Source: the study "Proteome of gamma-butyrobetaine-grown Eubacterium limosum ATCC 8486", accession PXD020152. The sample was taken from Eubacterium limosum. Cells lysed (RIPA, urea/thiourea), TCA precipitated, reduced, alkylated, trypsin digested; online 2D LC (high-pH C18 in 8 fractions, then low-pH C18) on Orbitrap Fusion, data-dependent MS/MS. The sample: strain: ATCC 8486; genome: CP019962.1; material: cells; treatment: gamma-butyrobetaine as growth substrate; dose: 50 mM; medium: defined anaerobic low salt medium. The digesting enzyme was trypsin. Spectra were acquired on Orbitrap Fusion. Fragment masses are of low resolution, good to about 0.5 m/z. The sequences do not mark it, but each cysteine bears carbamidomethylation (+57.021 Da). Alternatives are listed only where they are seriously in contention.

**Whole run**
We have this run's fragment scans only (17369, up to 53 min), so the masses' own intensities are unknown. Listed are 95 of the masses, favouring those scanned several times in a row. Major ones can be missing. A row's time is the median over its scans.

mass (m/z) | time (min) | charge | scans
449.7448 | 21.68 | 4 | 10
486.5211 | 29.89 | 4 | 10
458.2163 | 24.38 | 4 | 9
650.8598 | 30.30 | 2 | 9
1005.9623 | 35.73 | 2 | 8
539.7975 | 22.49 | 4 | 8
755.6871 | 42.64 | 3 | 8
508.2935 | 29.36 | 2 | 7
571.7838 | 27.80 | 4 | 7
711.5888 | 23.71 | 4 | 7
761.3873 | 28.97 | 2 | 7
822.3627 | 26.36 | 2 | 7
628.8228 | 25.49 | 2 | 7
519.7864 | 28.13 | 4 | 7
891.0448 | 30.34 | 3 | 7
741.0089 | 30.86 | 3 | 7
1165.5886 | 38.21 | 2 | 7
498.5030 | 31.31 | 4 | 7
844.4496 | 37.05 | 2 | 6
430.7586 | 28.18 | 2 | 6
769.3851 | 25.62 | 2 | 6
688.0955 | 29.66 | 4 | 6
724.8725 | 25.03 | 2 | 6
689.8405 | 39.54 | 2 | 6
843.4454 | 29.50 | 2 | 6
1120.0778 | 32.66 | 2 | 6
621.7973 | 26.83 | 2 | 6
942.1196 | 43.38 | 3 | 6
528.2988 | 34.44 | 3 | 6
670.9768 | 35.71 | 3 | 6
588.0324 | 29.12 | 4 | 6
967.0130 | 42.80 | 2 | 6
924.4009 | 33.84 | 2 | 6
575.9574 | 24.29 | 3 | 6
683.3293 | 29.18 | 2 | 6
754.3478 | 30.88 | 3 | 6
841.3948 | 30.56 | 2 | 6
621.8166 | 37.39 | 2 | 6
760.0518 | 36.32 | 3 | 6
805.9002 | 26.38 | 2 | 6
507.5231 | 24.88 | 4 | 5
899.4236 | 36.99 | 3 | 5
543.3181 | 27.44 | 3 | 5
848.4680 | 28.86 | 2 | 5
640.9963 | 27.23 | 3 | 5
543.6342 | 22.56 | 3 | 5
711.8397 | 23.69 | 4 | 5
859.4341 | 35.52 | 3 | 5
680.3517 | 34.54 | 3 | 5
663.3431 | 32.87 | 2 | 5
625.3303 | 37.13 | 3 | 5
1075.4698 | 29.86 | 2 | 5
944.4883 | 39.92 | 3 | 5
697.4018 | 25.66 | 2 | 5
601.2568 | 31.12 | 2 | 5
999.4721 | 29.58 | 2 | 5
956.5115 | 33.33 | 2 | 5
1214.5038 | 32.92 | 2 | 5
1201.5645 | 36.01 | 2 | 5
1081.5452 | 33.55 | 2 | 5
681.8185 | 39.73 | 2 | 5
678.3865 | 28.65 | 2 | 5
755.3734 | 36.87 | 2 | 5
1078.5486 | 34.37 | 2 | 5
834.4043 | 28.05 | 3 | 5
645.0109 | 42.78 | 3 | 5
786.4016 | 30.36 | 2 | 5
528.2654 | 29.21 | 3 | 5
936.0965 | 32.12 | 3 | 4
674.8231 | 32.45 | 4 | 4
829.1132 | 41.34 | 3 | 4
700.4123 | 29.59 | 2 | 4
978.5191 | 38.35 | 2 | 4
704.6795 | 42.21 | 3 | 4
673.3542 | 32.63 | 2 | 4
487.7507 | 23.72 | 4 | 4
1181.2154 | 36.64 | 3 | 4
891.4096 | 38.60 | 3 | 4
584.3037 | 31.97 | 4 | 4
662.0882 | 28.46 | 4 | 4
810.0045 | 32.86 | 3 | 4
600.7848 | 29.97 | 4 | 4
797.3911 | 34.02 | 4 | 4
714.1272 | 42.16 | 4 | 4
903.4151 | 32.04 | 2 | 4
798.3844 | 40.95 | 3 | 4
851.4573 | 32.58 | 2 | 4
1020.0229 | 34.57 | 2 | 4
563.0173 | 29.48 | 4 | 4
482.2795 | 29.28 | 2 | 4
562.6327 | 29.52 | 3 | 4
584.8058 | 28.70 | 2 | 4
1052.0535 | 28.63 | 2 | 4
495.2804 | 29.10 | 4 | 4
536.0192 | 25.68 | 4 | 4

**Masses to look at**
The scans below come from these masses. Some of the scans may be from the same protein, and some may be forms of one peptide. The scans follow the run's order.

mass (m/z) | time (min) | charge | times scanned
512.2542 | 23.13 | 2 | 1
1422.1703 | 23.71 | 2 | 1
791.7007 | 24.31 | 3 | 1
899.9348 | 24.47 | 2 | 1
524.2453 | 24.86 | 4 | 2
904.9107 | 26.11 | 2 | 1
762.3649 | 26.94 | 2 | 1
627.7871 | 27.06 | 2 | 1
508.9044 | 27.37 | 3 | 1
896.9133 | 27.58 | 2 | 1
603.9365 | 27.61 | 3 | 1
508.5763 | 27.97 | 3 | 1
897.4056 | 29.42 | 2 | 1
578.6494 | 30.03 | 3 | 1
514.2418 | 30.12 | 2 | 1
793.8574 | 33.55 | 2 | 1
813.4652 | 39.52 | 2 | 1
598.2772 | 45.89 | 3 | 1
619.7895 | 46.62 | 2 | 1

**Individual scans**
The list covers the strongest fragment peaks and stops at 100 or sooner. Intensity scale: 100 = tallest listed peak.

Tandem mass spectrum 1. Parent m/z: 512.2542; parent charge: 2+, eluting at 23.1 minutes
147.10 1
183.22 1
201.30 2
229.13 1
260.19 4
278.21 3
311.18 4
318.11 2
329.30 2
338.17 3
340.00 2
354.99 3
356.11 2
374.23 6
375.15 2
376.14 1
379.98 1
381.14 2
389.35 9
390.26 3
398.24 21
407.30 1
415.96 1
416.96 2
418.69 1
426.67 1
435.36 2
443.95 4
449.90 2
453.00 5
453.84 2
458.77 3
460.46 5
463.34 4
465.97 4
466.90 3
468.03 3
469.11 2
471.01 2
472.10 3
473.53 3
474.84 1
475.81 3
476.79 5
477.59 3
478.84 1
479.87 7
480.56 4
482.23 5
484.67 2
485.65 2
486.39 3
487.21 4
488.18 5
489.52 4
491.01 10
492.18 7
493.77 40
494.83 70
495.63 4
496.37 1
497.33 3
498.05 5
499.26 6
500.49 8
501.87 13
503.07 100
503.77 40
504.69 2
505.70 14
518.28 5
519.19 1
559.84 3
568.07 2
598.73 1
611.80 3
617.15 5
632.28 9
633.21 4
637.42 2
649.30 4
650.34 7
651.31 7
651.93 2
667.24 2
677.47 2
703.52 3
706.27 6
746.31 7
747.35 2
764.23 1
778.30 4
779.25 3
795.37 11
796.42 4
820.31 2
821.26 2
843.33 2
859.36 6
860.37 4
Putative peptide: EVYNEELK
ID confidence: confident, 99%
Protein: Phosphate-specific transport system accessory protein PhoU (phoU, A0AAC9QY49)
Explained peaks:
y2+ 260.19
b3-H2O+ 374.23
y3+ 389.35
y3+ iso1 390.26
y6++ 398.24
b4-H2O+ 488.18
precursor-H2O++ 503.07
y4+ 518.28
y4+ iso1 519.19
b5-H2O+ 617.15
y5+ 632.28
y5+ iso1 633.21
b6-H2O+ 746.31
y6+ 795.37
y6+ iso1 796.42
b7-H2O+ 859.36

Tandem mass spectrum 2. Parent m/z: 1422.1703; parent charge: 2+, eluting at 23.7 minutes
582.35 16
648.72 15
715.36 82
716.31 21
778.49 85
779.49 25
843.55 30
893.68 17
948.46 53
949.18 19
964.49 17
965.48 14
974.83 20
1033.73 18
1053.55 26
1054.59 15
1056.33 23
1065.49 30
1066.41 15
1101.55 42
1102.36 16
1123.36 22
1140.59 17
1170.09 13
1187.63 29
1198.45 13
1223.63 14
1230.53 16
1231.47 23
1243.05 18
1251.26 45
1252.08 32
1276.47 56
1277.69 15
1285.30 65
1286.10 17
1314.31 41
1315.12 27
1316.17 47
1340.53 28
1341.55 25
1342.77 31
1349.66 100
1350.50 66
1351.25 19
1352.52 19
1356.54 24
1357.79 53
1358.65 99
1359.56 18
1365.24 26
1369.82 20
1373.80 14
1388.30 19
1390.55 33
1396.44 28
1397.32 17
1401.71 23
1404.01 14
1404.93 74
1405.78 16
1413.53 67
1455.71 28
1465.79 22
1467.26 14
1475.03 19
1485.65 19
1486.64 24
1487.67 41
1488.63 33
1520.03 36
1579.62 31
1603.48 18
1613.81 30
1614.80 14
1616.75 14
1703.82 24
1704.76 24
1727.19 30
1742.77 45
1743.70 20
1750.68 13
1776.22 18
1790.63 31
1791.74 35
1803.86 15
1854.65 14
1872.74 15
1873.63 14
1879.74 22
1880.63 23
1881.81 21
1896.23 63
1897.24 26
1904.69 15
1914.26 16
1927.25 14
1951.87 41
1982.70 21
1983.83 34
Putative peptide: VNEKEDKPLSSEEQEHADEVQFGAK
ID confidence: confident, 99%
Protein: Uncharacterized protein (B2M23_10700, A0AAC9QU55)
Explained peaks:
b5-H2O+ 582.35
b6+ 715.36
b6+ iso1 716.31
y7+ 778.49
y7+ iso1 779.49
b7+ 843.55
y9+ 964.49
b9+ 1053.55
b9+ iso1 1054.59
y10+ 1101.55
y10+ iso1 1102.36
b10+ 1140.59
y11+ 1230.53
y22++ 1251.26
b22++ 1285.30
b12+ 1356.54
y12+ 1358.65
y12+ iso1 1359.56
precursor-H2O++ 1413.53
b13+ 1485.65
y13+ 1487.67
y13+ iso1 1488.63
b14+ 1613.81
b14+ iso1 1614.80
y14+ 1616.75
y15+ 1703.82
y15+ iso1 1704.76
b15+ 1742.77
b15+ iso1 1743.70
y16+ 1790.63
y16+ iso1 1791.74
b16+ 1879.74
b16+ iso1 1880.63

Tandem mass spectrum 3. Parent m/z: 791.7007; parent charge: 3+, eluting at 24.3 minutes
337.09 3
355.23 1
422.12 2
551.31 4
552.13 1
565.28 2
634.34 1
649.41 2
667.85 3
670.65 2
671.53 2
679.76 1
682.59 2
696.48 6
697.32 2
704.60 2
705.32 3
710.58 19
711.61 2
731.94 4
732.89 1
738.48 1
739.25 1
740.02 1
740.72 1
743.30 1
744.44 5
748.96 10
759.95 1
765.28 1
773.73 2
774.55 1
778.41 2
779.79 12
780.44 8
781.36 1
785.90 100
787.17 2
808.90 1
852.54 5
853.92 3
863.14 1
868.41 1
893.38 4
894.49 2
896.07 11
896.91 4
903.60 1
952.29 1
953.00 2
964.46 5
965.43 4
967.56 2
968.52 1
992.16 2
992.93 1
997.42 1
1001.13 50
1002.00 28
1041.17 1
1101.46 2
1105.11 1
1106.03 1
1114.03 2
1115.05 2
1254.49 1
Putative peptide: EDKPLSSEEQEHADEVQFGAK
ID confidence: confident, 99%
Protein: Uncharacterized protein (B2M23_10700, A0AAC9QU55)
Explained peaks:
y10++ 551.31
b5-H2O+ 565.28
y6+ 649.41
y18+++ 667.85
b12-H2O++ 696.48
b12++ 705.32
y19+++ 710.58
b13-H2O++ 731.94
y13++ 744.44
y20+++ 748.96
y7+ 778.41
precursor-H2O+++ 785.90
y15++ 852.54
b15-H2O++ 853.92
y8+ 893.38
y8+ iso1 894.49
y16++ 896.07
y9+ 964.46
y9+ iso1 965.43
b17-H2O++ 967.56
y18++ 1001.13

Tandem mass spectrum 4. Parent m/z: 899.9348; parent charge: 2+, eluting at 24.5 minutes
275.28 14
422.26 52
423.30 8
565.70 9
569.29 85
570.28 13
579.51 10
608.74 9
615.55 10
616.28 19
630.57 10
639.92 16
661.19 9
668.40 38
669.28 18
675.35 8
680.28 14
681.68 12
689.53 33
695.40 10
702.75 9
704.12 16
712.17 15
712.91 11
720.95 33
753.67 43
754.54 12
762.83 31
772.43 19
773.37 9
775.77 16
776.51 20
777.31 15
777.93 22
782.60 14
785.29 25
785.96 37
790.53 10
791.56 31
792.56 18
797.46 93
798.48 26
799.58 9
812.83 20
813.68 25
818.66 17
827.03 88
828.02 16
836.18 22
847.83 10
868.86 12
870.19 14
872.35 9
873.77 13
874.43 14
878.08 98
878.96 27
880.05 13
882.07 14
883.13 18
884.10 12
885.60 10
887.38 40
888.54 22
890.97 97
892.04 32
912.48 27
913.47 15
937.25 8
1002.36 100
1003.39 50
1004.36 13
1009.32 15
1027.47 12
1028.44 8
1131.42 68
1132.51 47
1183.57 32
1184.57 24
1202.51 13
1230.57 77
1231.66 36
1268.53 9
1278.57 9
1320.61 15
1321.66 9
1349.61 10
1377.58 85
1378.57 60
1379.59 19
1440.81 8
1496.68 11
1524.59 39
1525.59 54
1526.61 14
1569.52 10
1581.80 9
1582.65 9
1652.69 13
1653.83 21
Putative peptide: TKEQERDDEVFFGAK
ID confidence: confident, 99%
Protein: Uncharacterized protein (B2M23_10700, A0AAC9QU55)
Explained peaks:
y3+ 275.28
y4+ 422.26
y4+ iso1 423.30
y5+ 569.29
y5+ iso1 570.28
b5+ 616.28
y6+ 668.40
y6+ iso1 669.28
b11++ 689.53
y12++ 720.95
b12++ 762.83
b6+ 772.43
b6+ iso1 773.37
b13++ 791.56
y7+ 797.46
y7+ iso1 798.48
b14++ 827.03
b7+ 887.38
b7+ iso1 888.54
precursor-H2O++ 890.97
y8+ 912.48
y8+ iso1 913.47
b8+ 1002.36
b8+ iso1 1003.39
y9+ 1027.47
y9+ iso1 1028.44
b9+ 1131.42
b9+ iso1 1132.51
y10+ 1183.57
y10+ iso1 1184.57
a10+ 1202.51
b10+ 1230.57
b10+ iso1 1231.66
a11+ 1349.61
b11+ 1377.58
b11+ iso1 1378.57
y12+ 1440.81
a12+ 1496.68
b12+ 1524.59
b13+ 1581.80
b13+ iso1 1582.65
b14+ 1652.69

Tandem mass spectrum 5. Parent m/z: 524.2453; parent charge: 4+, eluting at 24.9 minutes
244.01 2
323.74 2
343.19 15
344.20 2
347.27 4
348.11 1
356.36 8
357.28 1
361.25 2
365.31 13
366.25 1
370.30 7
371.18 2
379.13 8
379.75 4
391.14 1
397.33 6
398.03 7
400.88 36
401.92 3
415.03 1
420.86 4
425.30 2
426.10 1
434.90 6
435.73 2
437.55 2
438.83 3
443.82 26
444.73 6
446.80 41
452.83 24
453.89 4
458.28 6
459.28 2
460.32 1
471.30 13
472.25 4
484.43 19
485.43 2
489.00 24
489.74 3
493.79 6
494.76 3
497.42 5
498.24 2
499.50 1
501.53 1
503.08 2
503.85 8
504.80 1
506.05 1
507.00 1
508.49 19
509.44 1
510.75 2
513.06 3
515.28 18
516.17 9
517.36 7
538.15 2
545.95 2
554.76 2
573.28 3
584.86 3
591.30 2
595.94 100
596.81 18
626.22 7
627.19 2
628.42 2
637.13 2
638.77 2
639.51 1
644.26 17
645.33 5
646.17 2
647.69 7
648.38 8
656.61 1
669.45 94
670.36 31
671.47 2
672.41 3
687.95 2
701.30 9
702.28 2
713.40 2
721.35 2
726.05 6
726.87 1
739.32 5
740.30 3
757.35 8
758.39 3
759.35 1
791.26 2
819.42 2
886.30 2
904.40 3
Putative peptide: ERNDEIM[+15.9949]FGADVKDDPAR
ID confidence: confident, 99%
Protein: Uncharacterized protein (B2M23_10700, A0AAC9QU55)
Explained peaks:
y3+ 343.19
y7++ 400.88
b7-H2O++ 443.82
y12+++ 446.80
b7++ 452.83
y4+ 458.28
y4+ iso1 459.28
y13+++ 484.43
y9++ 493.79
b4+ 515.28
b4+ iso1 516.17
b9++ 554.76
y5+ 573.28
y11++ 595.94
b5-H2O+ 626.22
b5+ 644.26
b5+ iso1 645.33
y12++ 669.45
y6+ 701.30
y6+ iso1 702.28
b6-H2O+ 739.32
b6+ 757.35
b6+ iso1 758.39
b7+ 904.40

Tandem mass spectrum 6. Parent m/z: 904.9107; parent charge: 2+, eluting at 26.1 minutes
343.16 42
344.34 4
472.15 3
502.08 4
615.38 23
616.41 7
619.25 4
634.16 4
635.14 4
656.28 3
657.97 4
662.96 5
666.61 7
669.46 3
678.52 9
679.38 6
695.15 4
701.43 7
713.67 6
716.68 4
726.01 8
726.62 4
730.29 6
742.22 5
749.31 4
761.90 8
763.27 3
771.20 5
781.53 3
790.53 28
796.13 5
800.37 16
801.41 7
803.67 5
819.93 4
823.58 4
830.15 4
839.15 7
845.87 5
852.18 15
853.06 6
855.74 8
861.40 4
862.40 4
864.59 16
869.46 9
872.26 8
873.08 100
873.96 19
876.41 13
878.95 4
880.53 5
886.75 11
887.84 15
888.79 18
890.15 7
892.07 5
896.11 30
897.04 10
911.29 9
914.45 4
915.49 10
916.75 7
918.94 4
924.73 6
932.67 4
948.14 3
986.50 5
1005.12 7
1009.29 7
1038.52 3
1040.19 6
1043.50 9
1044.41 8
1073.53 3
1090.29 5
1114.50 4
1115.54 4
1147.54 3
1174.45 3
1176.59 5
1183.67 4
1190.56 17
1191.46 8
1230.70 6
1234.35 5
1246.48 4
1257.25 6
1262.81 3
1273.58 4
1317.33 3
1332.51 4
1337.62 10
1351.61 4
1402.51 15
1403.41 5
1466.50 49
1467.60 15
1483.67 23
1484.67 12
Against scan 5, this peptide measures about 285.15 Da lighter. Shared peaks include that scan's y3+ and y6+. Moved by the same mass: scan 5's b6+ to 472.15 (b4+ here), b7+ to 619.25 (b5+ here).
Putative peptide: NDEIM[+15.9949]FGADVKDDPAR
ID confidence: confident, 99%
Protein: Uncharacterized protein (B2M23_10700, A0AAC9QU55)
Explained peaks:
y3+ 343.16
b4+ 472.15
b5+ 619.25
y6+ 701.43
y13++ 726.01
b6-NH3+ 749.31
y14++ 790.53
y7+ 800.37
y7+ iso1 801.41
b8-H2O+ 876.41
precursor-H2O++ 896.11
y8+ 915.49
y9+ 986.50
b9+ 1009.29
y10+ 1043.50
y11+ 1190.56
y11+ iso1 1191.46
y12+ 1337.62
b12+ 1351.61
b13+ 1466.50
b13+ iso1 1467.60

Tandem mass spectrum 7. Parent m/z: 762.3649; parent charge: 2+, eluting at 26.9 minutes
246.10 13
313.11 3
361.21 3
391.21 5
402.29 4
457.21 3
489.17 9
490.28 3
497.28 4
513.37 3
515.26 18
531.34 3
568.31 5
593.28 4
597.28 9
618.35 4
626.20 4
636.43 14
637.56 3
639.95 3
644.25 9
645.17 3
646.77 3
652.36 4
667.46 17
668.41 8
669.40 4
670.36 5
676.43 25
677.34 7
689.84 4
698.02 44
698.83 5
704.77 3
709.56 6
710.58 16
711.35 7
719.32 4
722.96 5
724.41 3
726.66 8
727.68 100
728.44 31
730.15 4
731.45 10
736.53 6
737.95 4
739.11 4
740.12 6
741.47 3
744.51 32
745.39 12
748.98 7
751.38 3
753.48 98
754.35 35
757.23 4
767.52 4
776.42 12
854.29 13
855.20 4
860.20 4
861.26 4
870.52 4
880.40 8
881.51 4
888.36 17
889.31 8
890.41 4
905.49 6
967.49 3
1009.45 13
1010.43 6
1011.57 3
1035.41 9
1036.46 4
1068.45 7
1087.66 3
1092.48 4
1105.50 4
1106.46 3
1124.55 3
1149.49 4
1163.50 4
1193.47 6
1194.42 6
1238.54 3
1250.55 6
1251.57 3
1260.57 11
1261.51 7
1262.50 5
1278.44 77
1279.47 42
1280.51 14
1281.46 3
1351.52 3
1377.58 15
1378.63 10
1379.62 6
Relative to scan 5, the neutral mass is about 570.24 Da lighter. Recurring here: that scan's b4+, b5+ and b6+.
Putative peptide: ERNDEIMFGADVK
ID confidence: confident, 99%
Protein: Uncharacterized protein (B2M23_10700, A0AAC9QU55)
Explained peaks:
y2+ 246.10
y3+ 361.21
y5+ 489.17
y5+ iso1 490.28
b4-H2O+ 497.28
b4+ 515.26
y6-H2O+ 618.35
b5-H2O+ 626.20
y6+ 636.43
y6+ iso1 637.56
b5+ 644.25
b5+ iso1 645.17
y12++ 698.02
precursor-H2O++ 753.48
b6+ 757.23
y8+ 880.40
y8+ iso1 881.51
b7+ 888.36
b7+ iso1 889.31
y9+ 1009.45
y9+ iso1 1010.43
b8+ 1035.41
b8+ iso1 1036.46
b9+ 1092.48
y10+ 1124.55
b10+ 1163.50
y11+ 1238.54
b11-H2O+ 1260.57
b11+ 1278.44
b11+ iso1 1279.47
b12+ 1377.58
b12+ iso1 1378.63

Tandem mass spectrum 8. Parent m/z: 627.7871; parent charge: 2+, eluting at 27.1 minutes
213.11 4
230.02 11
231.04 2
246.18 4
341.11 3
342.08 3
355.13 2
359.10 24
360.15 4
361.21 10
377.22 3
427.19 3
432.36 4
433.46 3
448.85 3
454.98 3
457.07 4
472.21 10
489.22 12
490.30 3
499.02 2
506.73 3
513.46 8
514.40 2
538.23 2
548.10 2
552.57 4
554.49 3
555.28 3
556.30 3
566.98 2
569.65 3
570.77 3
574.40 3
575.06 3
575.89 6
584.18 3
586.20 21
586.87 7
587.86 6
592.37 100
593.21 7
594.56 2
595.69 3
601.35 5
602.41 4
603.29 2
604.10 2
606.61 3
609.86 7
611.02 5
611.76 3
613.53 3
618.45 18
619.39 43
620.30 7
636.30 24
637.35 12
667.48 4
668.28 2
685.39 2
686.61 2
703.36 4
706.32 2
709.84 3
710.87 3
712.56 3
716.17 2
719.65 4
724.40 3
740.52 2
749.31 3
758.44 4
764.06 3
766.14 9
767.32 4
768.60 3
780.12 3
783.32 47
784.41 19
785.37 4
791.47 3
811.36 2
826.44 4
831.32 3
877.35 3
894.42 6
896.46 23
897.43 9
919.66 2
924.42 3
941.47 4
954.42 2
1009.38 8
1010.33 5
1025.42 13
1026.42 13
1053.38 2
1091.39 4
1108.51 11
Compared with scan 6, this peptide measures about 554.25 Da lighter. Recurring here: scan 6's b4+ and b9+. Moved by the same mass: scan 6's y7+ to 246.18 (y2+ here), y8+ to 361.21 (y3+ here), y9+ to 432.36 (y4+ here), y10+ to 489.22 (y5+ here), y11+ to 636.30 (y6+ here).
Putative peptide: NDEIM[+15.9949]FGADVK
ID confidence: confident, 99%
Protein: Uncharacterized protein (B2M23_10700, A0AAC9QU55)
Explained peaks:
b2-NH3+ 213.11
b2+ 230.02
y2+ 246.18
b3-H2O+ 341.11
b3-NH3+ 342.08
b3+ 359.10
b3+ iso1 360.15
y3+ 361.21
y4+ 432.36
b4+ 472.21
y5+ 489.22
y5+ iso1 490.30
y6+ 636.30
y6+ iso1 637.35
b6-NH3+ 749.31
b6+ 766.14
b6+ iso1 767.32
y7+ 783.32
y7+ iso1 784.41
b8-NH3+ 877.35
b8+ 894.42
y8+ 896.46
y8+ iso1 897.43
b9+ 1009.38
b9+ iso1 1010.33
y9+ 1025.42
b10-NH3+ 1091.39
b10+ 1108.51

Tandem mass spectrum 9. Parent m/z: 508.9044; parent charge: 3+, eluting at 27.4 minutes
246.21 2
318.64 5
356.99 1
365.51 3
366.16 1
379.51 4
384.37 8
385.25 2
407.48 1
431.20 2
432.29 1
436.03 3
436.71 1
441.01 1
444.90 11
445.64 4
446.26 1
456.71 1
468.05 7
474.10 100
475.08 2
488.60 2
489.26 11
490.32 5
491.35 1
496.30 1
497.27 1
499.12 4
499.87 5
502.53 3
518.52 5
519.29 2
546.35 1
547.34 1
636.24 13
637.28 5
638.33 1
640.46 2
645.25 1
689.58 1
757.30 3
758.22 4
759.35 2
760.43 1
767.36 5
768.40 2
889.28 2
Putative peptide: ERN[+0.9840]DEIMFGADVK
ID confidence: fairly confident, 90%
Protein: Uncharacterized protein (B2M23_10700, A0AAC9QU55)
Explained peaks:
y6++ 318.64
y7++ 384.37
b7++ 444.90
y5+ 489.26
y5+ iso1 490.32
b4-NH3+ 499.12
y6+ 636.24
y6+ iso1 637.28
b11++ 640.46
b6+ 758.22
b6+ iso1 759.35
y7+ 767.36
y7+ iso1 768.40

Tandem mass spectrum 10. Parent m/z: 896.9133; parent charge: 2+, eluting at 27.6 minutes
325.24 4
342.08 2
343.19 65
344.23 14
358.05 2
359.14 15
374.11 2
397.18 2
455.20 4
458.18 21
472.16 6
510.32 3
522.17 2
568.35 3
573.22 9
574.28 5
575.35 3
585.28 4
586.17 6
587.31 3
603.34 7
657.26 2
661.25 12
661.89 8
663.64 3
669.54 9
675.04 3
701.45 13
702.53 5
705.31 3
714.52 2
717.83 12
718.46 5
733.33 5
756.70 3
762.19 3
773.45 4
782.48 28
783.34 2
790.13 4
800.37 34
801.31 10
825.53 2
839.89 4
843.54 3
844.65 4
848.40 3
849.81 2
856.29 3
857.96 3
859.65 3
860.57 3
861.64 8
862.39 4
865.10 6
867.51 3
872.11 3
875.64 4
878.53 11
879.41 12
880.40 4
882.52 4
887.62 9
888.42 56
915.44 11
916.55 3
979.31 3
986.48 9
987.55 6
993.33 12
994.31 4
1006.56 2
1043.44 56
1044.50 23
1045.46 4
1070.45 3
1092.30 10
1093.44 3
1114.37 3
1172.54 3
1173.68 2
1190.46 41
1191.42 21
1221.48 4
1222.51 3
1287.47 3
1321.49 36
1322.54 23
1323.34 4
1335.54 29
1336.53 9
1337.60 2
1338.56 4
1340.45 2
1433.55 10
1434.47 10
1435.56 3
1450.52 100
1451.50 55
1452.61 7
Relative to scan 6, this peptide measures about 15.99 Da lighter. The peaks in common include that scan's b4+, y3+, y6+, y7+, y8+, y9+, y10+ and y11+. Moved by the same mass, divided by the ion's charge: scan 6's b9+ to 993.33, b12+ to 1335.54, b13+ to 1450.52, y12+ to 1321.49, y13++ to 717.83.
Putative peptide: NDEIMFGADVKDDPAR
ID confidence: confident, 99%
Protein: Uncharacterized protein (B2M23_10700, A0AAC9QU55)
Explained peaks:
b3-NH3+ 342.08
y3+ 343.19
b3+ 359.14
b4-NH3+ 455.20
y4+ 458.18
b4+ 472.16
y10++ 522.17
y5+ 573.22
b5-NH3+ 586.17
b5-NH3+ iso1 587.31
y12++ 661.25
y6+ 701.45
y6+ iso1 702.53
y13++ 717.83
b6-NH3+ 733.33
y14++ 782.48
y7+ 800.37
y7+ iso1 801.31
precursor-H2O++ 887.62
y8+ 915.44
y8+ iso1 916.55
y9+ 986.48
y9+ iso1 987.55
b9+ 993.33
b9+ iso1 994.31
y10+ 1043.44
y10+ iso1 1044.50
b10+ 1092.30
b10+ iso1 1093.44
y11-H2O+ 1172.54
y11+ 1190.46
y11+ iso1 1191.42
y12+ 1321.49
y12+ iso1 1322.54
b12+ 1335.54
b12+ iso1 1336.53
b13-NH3+ 1433.55
b13+ 1450.52
b13+ iso1 1451.50

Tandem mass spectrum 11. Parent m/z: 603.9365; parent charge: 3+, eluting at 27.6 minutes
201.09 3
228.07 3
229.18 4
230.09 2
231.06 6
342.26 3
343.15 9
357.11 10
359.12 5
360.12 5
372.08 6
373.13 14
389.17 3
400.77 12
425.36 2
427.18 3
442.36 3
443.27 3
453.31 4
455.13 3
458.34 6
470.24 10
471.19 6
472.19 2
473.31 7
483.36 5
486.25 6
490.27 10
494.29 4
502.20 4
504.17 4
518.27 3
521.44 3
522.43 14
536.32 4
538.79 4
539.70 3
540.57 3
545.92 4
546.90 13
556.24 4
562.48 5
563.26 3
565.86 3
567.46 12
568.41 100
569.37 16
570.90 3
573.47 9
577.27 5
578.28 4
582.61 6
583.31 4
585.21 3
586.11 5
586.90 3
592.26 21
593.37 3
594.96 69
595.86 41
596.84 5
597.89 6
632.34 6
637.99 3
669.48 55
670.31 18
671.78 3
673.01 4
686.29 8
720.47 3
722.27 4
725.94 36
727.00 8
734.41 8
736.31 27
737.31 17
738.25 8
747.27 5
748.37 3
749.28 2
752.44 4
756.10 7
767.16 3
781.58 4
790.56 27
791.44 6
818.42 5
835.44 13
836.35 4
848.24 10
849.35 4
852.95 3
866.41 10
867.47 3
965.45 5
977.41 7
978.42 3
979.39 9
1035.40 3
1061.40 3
Against scan 6, this peptide measures about 0.98 Da heavier. Shared peaks include scan 6's y3+, y13++ and y14++.
Putative peptide: N[+0.9840]DEIM[+15.9949]FGADVKDDPAR
ID confidence: fairly confident, 95%
Protein: Uncharacterized protein (B2M23_10700, A0AAC9QU55)
Explained peaks:
b2+ 231.06
y3+ 343.15
y7++ 400.77
b4+ 473.31
y10++ 522.43
y5+ 573.47
a5+ 592.26
y12++ 669.48
y13++ 725.94
b13++ 734.41
y14++ 790.56
y15++ 848.24

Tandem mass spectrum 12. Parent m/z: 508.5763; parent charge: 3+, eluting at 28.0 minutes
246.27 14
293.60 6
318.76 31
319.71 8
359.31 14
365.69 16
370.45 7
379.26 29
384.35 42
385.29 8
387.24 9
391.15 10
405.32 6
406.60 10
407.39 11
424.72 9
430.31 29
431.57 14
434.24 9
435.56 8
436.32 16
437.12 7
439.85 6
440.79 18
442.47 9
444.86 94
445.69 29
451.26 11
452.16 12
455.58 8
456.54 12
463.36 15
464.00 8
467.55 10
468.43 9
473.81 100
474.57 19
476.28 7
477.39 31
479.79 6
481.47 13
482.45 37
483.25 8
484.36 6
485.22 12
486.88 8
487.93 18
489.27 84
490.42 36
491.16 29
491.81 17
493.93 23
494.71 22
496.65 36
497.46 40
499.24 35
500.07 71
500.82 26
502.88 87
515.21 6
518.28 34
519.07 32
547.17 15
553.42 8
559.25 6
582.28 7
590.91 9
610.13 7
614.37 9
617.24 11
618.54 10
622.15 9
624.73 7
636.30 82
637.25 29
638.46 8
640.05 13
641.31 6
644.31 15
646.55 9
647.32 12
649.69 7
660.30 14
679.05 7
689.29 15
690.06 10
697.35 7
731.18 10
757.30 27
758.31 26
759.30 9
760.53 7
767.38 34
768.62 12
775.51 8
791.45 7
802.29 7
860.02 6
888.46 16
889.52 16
Same neutral mass as scan 7, at another charge. Recurring here: scan 7's b4+, b5+, b6+, b7+, y2+, y5+ and y6+.
Putative peptide: ERNDEIMFGADVK
ID confidence: confident, 99%
Protein: Uncharacterized protein (B2M23_10700, A0AAC9QU55)
Explained peaks:
y2+ 246.27
y6++ 318.76
b6++ 379.26
y7++ 384.35
y8++ 440.79
b7++ 444.86
y5+ 489.27
y5+ iso1 490.42
precursor-H2O+++ 502.88
b4+ 515.21
b8++ 518.28
b10++ 582.28
y6+ 636.30
y6+ iso1 637.25
b11++ 640.05
b5+ 644.31
b6+ 757.30
y7+ 767.38
b7+ 888.46

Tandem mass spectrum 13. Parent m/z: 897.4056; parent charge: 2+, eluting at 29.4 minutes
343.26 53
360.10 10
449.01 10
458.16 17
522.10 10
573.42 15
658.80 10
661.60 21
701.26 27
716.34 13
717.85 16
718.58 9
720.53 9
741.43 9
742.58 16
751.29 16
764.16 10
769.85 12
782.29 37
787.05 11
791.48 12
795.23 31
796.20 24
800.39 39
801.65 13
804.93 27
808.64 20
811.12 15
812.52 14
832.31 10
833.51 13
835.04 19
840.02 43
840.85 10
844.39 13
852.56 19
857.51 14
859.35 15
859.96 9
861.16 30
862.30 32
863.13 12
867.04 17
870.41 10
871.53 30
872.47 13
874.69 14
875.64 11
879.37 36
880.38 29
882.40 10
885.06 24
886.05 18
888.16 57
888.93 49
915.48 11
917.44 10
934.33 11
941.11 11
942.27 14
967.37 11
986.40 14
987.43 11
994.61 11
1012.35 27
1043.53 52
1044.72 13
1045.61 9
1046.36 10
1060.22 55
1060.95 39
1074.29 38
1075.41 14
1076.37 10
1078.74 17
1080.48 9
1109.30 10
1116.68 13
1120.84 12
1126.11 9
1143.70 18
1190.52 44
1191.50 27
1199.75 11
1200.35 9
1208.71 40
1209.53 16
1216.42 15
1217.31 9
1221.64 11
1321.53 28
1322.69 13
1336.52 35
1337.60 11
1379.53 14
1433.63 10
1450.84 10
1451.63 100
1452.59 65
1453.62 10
Relative to scan 10, this peptide measures about 0.98 Da heavier. The peaks in common include scan 10's y6+, y7+, y8+, y9+, y10+, y11+, y12+ and y14++.
Putative peptide: N[+0.9840]DEIMFGADVKDDPAR
ID confidence: confident, 99%
Protein: Uncharacterized protein (B2M23_10700, A0AAC9QU55)
Explained peaks:
y3+ 343.26
b3+ 360.10
y4+ 458.16
y6+ 701.26
b6+ 751.29
y14++ 782.29
y7+ 800.39
y15++ 840.02
b8-NH3+ 862.30
b8-NH3+ iso1 863.13
b8+ 879.37
precursor-H2O++ 888.16
y8+ 915.48
y9+ 986.40
y10+ 1043.53
y10+ iso1 1044.72
y11+ 1190.52
y11+ iso1 1191.50
y12+ 1321.53
y12+ iso1 1322.69
b12+ 1336.52
b12+ iso1 1337.60
b13-H2O+ 1433.63
b13+ 1451.63
b13+ iso1 1452.59

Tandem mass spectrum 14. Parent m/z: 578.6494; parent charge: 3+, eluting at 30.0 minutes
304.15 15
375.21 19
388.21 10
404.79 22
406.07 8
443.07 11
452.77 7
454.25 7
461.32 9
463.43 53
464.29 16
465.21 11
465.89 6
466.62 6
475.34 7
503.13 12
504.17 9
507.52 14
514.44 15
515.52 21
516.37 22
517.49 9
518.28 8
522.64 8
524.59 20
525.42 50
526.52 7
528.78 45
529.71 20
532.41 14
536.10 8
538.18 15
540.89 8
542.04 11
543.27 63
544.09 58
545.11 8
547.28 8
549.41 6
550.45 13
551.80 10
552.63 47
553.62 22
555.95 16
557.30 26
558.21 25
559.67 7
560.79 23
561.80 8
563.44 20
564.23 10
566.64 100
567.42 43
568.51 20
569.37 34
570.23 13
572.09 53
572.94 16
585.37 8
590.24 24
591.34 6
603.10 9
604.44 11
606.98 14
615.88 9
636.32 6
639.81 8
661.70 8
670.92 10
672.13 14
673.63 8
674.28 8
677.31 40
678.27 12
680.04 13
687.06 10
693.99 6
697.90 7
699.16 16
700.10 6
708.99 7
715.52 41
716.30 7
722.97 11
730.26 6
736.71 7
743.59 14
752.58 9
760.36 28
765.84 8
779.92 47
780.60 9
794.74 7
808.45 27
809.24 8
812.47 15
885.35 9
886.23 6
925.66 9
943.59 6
Putative peptide: TIKNEILLMSSQAER picked at isotope +1
ID confidence: confident, 99%
Protein: Phosphate-specific transport system accessory protein PhoU (phoU, A0AAC9QY49)
Explained peaks:
y2+ 304.15
y3+ 375.21
y7++ 404.79
y8++ 461.32
b8++ 463.43
y4+ 503.13
b9++ 528.78
y5+ 590.24
y5+ iso1 591.34
b11++ 615.88
y6+ 677.31
y6+ iso1 678.27
b12++ 680.04
b13++ 715.52
b14++ 779.92
y7+ 808.45
b7+ 812.47
b8+ 925.66

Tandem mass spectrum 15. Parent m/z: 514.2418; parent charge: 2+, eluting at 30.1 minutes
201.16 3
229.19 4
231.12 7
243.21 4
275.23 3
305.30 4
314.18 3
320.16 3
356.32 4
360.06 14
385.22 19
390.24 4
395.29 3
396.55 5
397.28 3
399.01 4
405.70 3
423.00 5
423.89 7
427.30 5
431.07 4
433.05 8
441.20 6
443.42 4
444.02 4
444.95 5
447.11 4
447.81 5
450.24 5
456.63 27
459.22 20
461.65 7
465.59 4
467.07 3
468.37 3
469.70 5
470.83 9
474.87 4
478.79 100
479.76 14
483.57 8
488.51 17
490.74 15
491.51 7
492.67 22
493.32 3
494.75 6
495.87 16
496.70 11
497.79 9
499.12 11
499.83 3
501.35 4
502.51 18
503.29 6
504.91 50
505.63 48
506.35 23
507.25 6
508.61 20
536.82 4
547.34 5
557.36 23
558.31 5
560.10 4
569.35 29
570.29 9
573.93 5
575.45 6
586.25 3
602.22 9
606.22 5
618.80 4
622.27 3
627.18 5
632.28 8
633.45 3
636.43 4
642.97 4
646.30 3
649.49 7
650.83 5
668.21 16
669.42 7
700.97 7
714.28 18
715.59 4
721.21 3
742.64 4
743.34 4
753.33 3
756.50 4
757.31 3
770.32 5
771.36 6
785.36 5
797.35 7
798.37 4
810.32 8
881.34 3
Compared with scan 4, the neutral mass is about 771.39 Da lighter. Shared peaks include that scan's y3+, y5+, y6+ and y7+. Moved by the same mass: that scan's b8+ to 231.12 (b2+ here), b9+ to 360.06 (b3+ here), b10+ to 459.22 (b4+ here), b11+ to 606.22 (b5+ here), b12+ to 753.33 (b6+ here).
Putative peptide: DDEVFFGAK
ID confidence: confident, 99%
Protein: Uncharacterized protein (B2M23_10700, A0AAC9QU55)
Explained peaks:
b2+ 231.12
y3+ 275.23
b3+ 360.06
b4-H2O+ 441.20
y8++ 456.63
b4+ 459.22
precursor-H2O++ 504.91
y5+ 569.35
y5+ iso1 570.29
b5+ 606.22
y6+ 668.21
b6+ 753.33
y7+ 797.35
y7+ iso1 798.37
b7+ 810.32
b8+ 881.34

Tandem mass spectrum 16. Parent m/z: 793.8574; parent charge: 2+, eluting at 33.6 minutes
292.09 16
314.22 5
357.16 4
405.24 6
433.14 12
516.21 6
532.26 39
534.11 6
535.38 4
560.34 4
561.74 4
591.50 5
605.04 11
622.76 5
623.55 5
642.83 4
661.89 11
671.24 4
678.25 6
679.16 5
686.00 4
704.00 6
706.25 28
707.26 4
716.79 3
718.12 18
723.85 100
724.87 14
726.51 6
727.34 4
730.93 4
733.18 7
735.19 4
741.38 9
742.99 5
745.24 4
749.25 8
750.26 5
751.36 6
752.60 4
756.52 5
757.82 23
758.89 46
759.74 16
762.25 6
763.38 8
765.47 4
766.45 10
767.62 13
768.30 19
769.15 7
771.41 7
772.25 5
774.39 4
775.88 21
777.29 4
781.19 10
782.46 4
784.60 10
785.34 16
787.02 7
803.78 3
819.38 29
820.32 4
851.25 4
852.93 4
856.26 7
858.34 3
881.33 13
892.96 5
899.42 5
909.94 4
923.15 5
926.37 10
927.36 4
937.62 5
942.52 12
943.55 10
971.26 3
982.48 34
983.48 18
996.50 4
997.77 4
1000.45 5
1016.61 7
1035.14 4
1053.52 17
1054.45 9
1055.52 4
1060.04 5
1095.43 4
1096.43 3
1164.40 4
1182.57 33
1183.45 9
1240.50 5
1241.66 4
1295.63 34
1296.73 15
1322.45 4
Putative peptide: MCIEAYIDEDISK
ID confidence: confident, 99%
Protein: Phosphate-specific transport system accessory protein PhoU (phoU, A0AAC9QY49)
Explained peaks:
b2+ 292.09
b3+ 405.24
b4-H2O+ 516.21
b4+ 534.11
y6+ 706.25
y6+ iso1 707.26
b6+ 768.30
b6+ iso1 769.15
y7+ 819.38
y7+ iso1 820.32
b7+ 881.33
y8+ 982.48
y8+ iso1 983.48
b8+ 996.50
y9+ 1053.52
y9+ iso1 1054.45
y10+ 1182.57
y10+ iso1 1183.45
b10+ 1240.50
b10+ iso1 1241.66
y11+ 1295.63
y11+ iso1 1296.73

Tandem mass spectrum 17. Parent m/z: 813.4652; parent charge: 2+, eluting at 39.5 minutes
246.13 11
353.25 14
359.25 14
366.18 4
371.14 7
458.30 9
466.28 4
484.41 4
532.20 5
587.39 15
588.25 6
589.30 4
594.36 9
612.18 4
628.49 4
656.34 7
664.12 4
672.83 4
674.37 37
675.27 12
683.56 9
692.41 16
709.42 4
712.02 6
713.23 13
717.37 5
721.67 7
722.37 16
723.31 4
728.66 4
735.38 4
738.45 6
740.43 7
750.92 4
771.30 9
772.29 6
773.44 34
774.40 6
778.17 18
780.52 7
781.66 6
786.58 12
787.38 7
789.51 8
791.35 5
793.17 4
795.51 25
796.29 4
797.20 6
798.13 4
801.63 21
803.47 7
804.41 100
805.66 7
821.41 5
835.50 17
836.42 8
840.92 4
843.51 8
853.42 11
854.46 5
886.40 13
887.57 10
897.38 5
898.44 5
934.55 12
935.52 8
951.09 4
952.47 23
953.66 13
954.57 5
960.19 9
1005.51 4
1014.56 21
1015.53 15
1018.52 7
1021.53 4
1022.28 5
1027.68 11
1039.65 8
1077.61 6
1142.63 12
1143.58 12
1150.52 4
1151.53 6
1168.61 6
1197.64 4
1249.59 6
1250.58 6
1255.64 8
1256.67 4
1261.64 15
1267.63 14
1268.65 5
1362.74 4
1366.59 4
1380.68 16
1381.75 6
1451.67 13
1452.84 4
Putative peptide: EIQLQQIVSEVIAR
ID confidence: confident, 99%
Protein: Phosphate-specific transport system accessory protein PhoU (phoU, A0AAC9QY49)
Explained peaks:
y2+ 246.13
b3-H2O+ 353.25
y3+ 359.25
b3+ 371.14
y4+ 458.30
b4-H2O+ 466.28
y5+ 587.39
y5+ iso1 588.25
b5-H2O+ 594.36
y6-H2O+ 656.34
y6+ 674.37
y6+ iso1 675.27
y12-H2O++ 683.56
y12++ 692.41
b6-H2O+ 722.37
b6+ 740.43
y7+ 773.44
y7+ iso1 774.40
precursor-H2O++ 804.41
b7-H2O+ 835.50
b7+ 853.42
b7+ iso1 854.46
y8+ 886.40
b8-H2O+ 934.55
b8+ 952.47
b8+ iso1 953.66
y9+ 1014.56
y9+ iso1 1015.53
b9-H2O+ 1021.53
b9+ 1039.65
y10+ 1142.63
b10-H2O+ 1150.52
b10-NH3+ 1151.53
b10+ 1168.61
b11-H2O+ 1249.59
y11+ 1255.64
y11+ iso1 1256.67
b11+ 1267.63
b11+ iso1 1268.65
b12-H2O+ 1362.74
b12+ 1380.68
b12+ iso1 1381.75
b13+ 1451.67
b13+ iso1 1452.84

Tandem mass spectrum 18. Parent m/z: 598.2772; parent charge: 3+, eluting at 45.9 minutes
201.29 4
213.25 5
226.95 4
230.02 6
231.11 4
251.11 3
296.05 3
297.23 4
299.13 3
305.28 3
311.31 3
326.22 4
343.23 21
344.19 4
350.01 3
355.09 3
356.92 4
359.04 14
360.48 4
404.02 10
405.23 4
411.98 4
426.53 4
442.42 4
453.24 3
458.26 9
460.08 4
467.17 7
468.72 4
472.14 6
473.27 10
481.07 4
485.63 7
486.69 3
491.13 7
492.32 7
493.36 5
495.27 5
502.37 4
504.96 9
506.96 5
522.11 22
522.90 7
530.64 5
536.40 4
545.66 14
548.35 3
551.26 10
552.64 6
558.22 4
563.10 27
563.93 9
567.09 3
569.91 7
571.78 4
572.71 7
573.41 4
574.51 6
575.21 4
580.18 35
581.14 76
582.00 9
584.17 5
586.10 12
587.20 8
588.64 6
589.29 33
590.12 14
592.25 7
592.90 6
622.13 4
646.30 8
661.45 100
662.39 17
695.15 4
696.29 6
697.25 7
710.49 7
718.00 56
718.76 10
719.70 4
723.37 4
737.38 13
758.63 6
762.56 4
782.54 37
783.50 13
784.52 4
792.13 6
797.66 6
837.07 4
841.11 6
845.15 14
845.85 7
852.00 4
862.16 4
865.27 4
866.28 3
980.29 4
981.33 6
Same neutral mass as scan 10, at another charge, but 18 min later. The peaks in common include that scan's b3+, b4+, y3+, y4+, y5+, y12++, y13++ and y14++.
Putative peptide: NDEIMFGADVKDDPAR
ID confidence: confident, 99%
Protein: Uncharacterized protein (B2M23_10700, A0AAC9QU55)
Explained peaks:
y3+ 343.23
b3+ 359.04
y4+ 458.26
b4+ 472.14
y14+++ or y10++ 522.11
y5+ 573.41
b5-NH3+ 586.10
y12++ 661.45
y13++ 718.00
y14++ 782.54

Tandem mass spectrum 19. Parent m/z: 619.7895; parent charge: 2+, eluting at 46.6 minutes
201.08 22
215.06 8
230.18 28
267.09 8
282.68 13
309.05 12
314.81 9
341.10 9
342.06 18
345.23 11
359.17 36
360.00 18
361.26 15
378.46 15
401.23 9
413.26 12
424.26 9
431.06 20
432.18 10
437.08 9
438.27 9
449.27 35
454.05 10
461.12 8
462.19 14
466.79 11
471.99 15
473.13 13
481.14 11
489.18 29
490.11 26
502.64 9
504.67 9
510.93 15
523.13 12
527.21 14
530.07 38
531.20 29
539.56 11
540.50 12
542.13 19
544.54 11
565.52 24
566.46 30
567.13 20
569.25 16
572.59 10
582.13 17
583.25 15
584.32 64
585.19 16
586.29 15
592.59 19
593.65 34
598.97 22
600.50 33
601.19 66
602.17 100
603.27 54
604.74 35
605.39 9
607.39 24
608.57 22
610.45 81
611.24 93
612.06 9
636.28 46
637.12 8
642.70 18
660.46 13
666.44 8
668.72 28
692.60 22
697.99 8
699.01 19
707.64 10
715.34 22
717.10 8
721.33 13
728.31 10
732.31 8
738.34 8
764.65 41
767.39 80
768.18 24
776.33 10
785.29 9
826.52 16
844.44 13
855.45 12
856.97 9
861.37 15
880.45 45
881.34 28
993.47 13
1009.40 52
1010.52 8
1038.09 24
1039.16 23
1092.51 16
Compared with scan 8, this peptide measures about 16.00 Da lighter. Shared peaks include that scan's b2+, b3+, y3+, y5+ and y6+. Moved by the same mass: scan 8's b9+ to 993.47, b10+ to 1092.51, y7+ to 767.39, y8+ to 880.45, y9+ to 1009.40.
Putative peptide: NDEIMFGADVK
ID confidence: confident, 99%
Protein: Uncharacterized protein (B2M23_10700, A0AAC9QU55)
Explained peaks:
b2+ 230.18
b3-H2O+ 341.10
b3-NH3+ 342.06
b3+ 359.17
y3+ 361.26
y5+ 489.18
precursor-H2O++ 610.45
y6+ 636.28
y6+ iso1 637.12
b6-H2O+ 732.31
y7+ 767.39
b8-NH3+ 861.37
y8+ 880.45
y8+ iso1 881.34
b9+ 993.47
y9+ 1009.40
y9+ iso1 1010.52
b10+ 1092.51

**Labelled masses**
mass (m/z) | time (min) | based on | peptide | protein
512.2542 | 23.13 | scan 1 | EVYNEELK | phoU
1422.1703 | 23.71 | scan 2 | VNEKEDKPLSSEEQEHADEVQFGAK | Uncharacterized protein (A0AAC9QU55)
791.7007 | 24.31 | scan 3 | EDKPLSSEEQEHADEVQFGAK | Uncharacterized protein (A0AAC9QU55)
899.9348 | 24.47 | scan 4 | TKEQERDDEVFFGAK | Uncharacterized protein (A0AAC9QU55)
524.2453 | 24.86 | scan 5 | ERNDEIM[+15.9949]FGADVKDDPAR | Uncharacterized protein (A0AAC9QU55)
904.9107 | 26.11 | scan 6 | NDEIM[+15.9949]FGADVKDDPAR | Uncharacterized protein (A0AAC9QU55)
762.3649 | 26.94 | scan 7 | ERNDEIMFGADVK | Uncharacterized protein (A0AAC9QU55)
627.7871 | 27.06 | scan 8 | NDEIM[+15.9949]FGADVK | Uncharacterized protein (A0AAC9QU55)
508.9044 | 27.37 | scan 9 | ERN[+0.9840]DEIMFGADVK | Uncharacterized protein (A0AAC9QU55)
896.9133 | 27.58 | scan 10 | NDEIMFGADVKDDPAR | Uncharacterized protein (A0AAC9QU55)
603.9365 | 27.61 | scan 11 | N[+0.9840]DEIM[+15.9949]FGADVKDDPAR | Uncharacterized protein (A0AAC9QU55)
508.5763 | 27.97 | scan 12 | ERNDEIMFGADVK | Uncharacterized protein (A0AAC9QU55)
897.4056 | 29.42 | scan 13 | N[+0.9840]DEIMFGADVKDDPAR | Uncharacterized protein (A0AAC9QU55)
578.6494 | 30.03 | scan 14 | TIKNEILLMSSQAER picked at isotope +1 | phoU
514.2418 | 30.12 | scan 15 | DDEVFFGAK | Uncharacterized protein (A0AAC9QU55)
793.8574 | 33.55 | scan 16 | MCIEAYIDEDISK | phoU
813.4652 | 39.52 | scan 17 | EIQLQQIVSEVIAR | phoU
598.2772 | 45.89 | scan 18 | NDEIMFGADVKDDPAR | Uncharacterized protein (A0AAC9QU55)
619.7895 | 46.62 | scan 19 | NDEIMFGADVK | Uncharacterized protein (A0AAC9QU55)

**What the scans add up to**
- Scans 1, 14, 16 and 17: 4 peptides of Phosphate-specific transport system accessory protein PhoU (phoU, A0AAC9QY49). These scans cover residues 3-25, 56-69 and 132-144 of its 225 residues.
- Scans 2, 3, 4, 5, 6, 7, 8, 9, 10, 11, 12, 13, 15, 18 and 19: 8 peptides of Uncharacterized protein (B2M23_10700, A0AAC9QU55). These scans cover residues 7-24 and 29-68 of its 71 residues.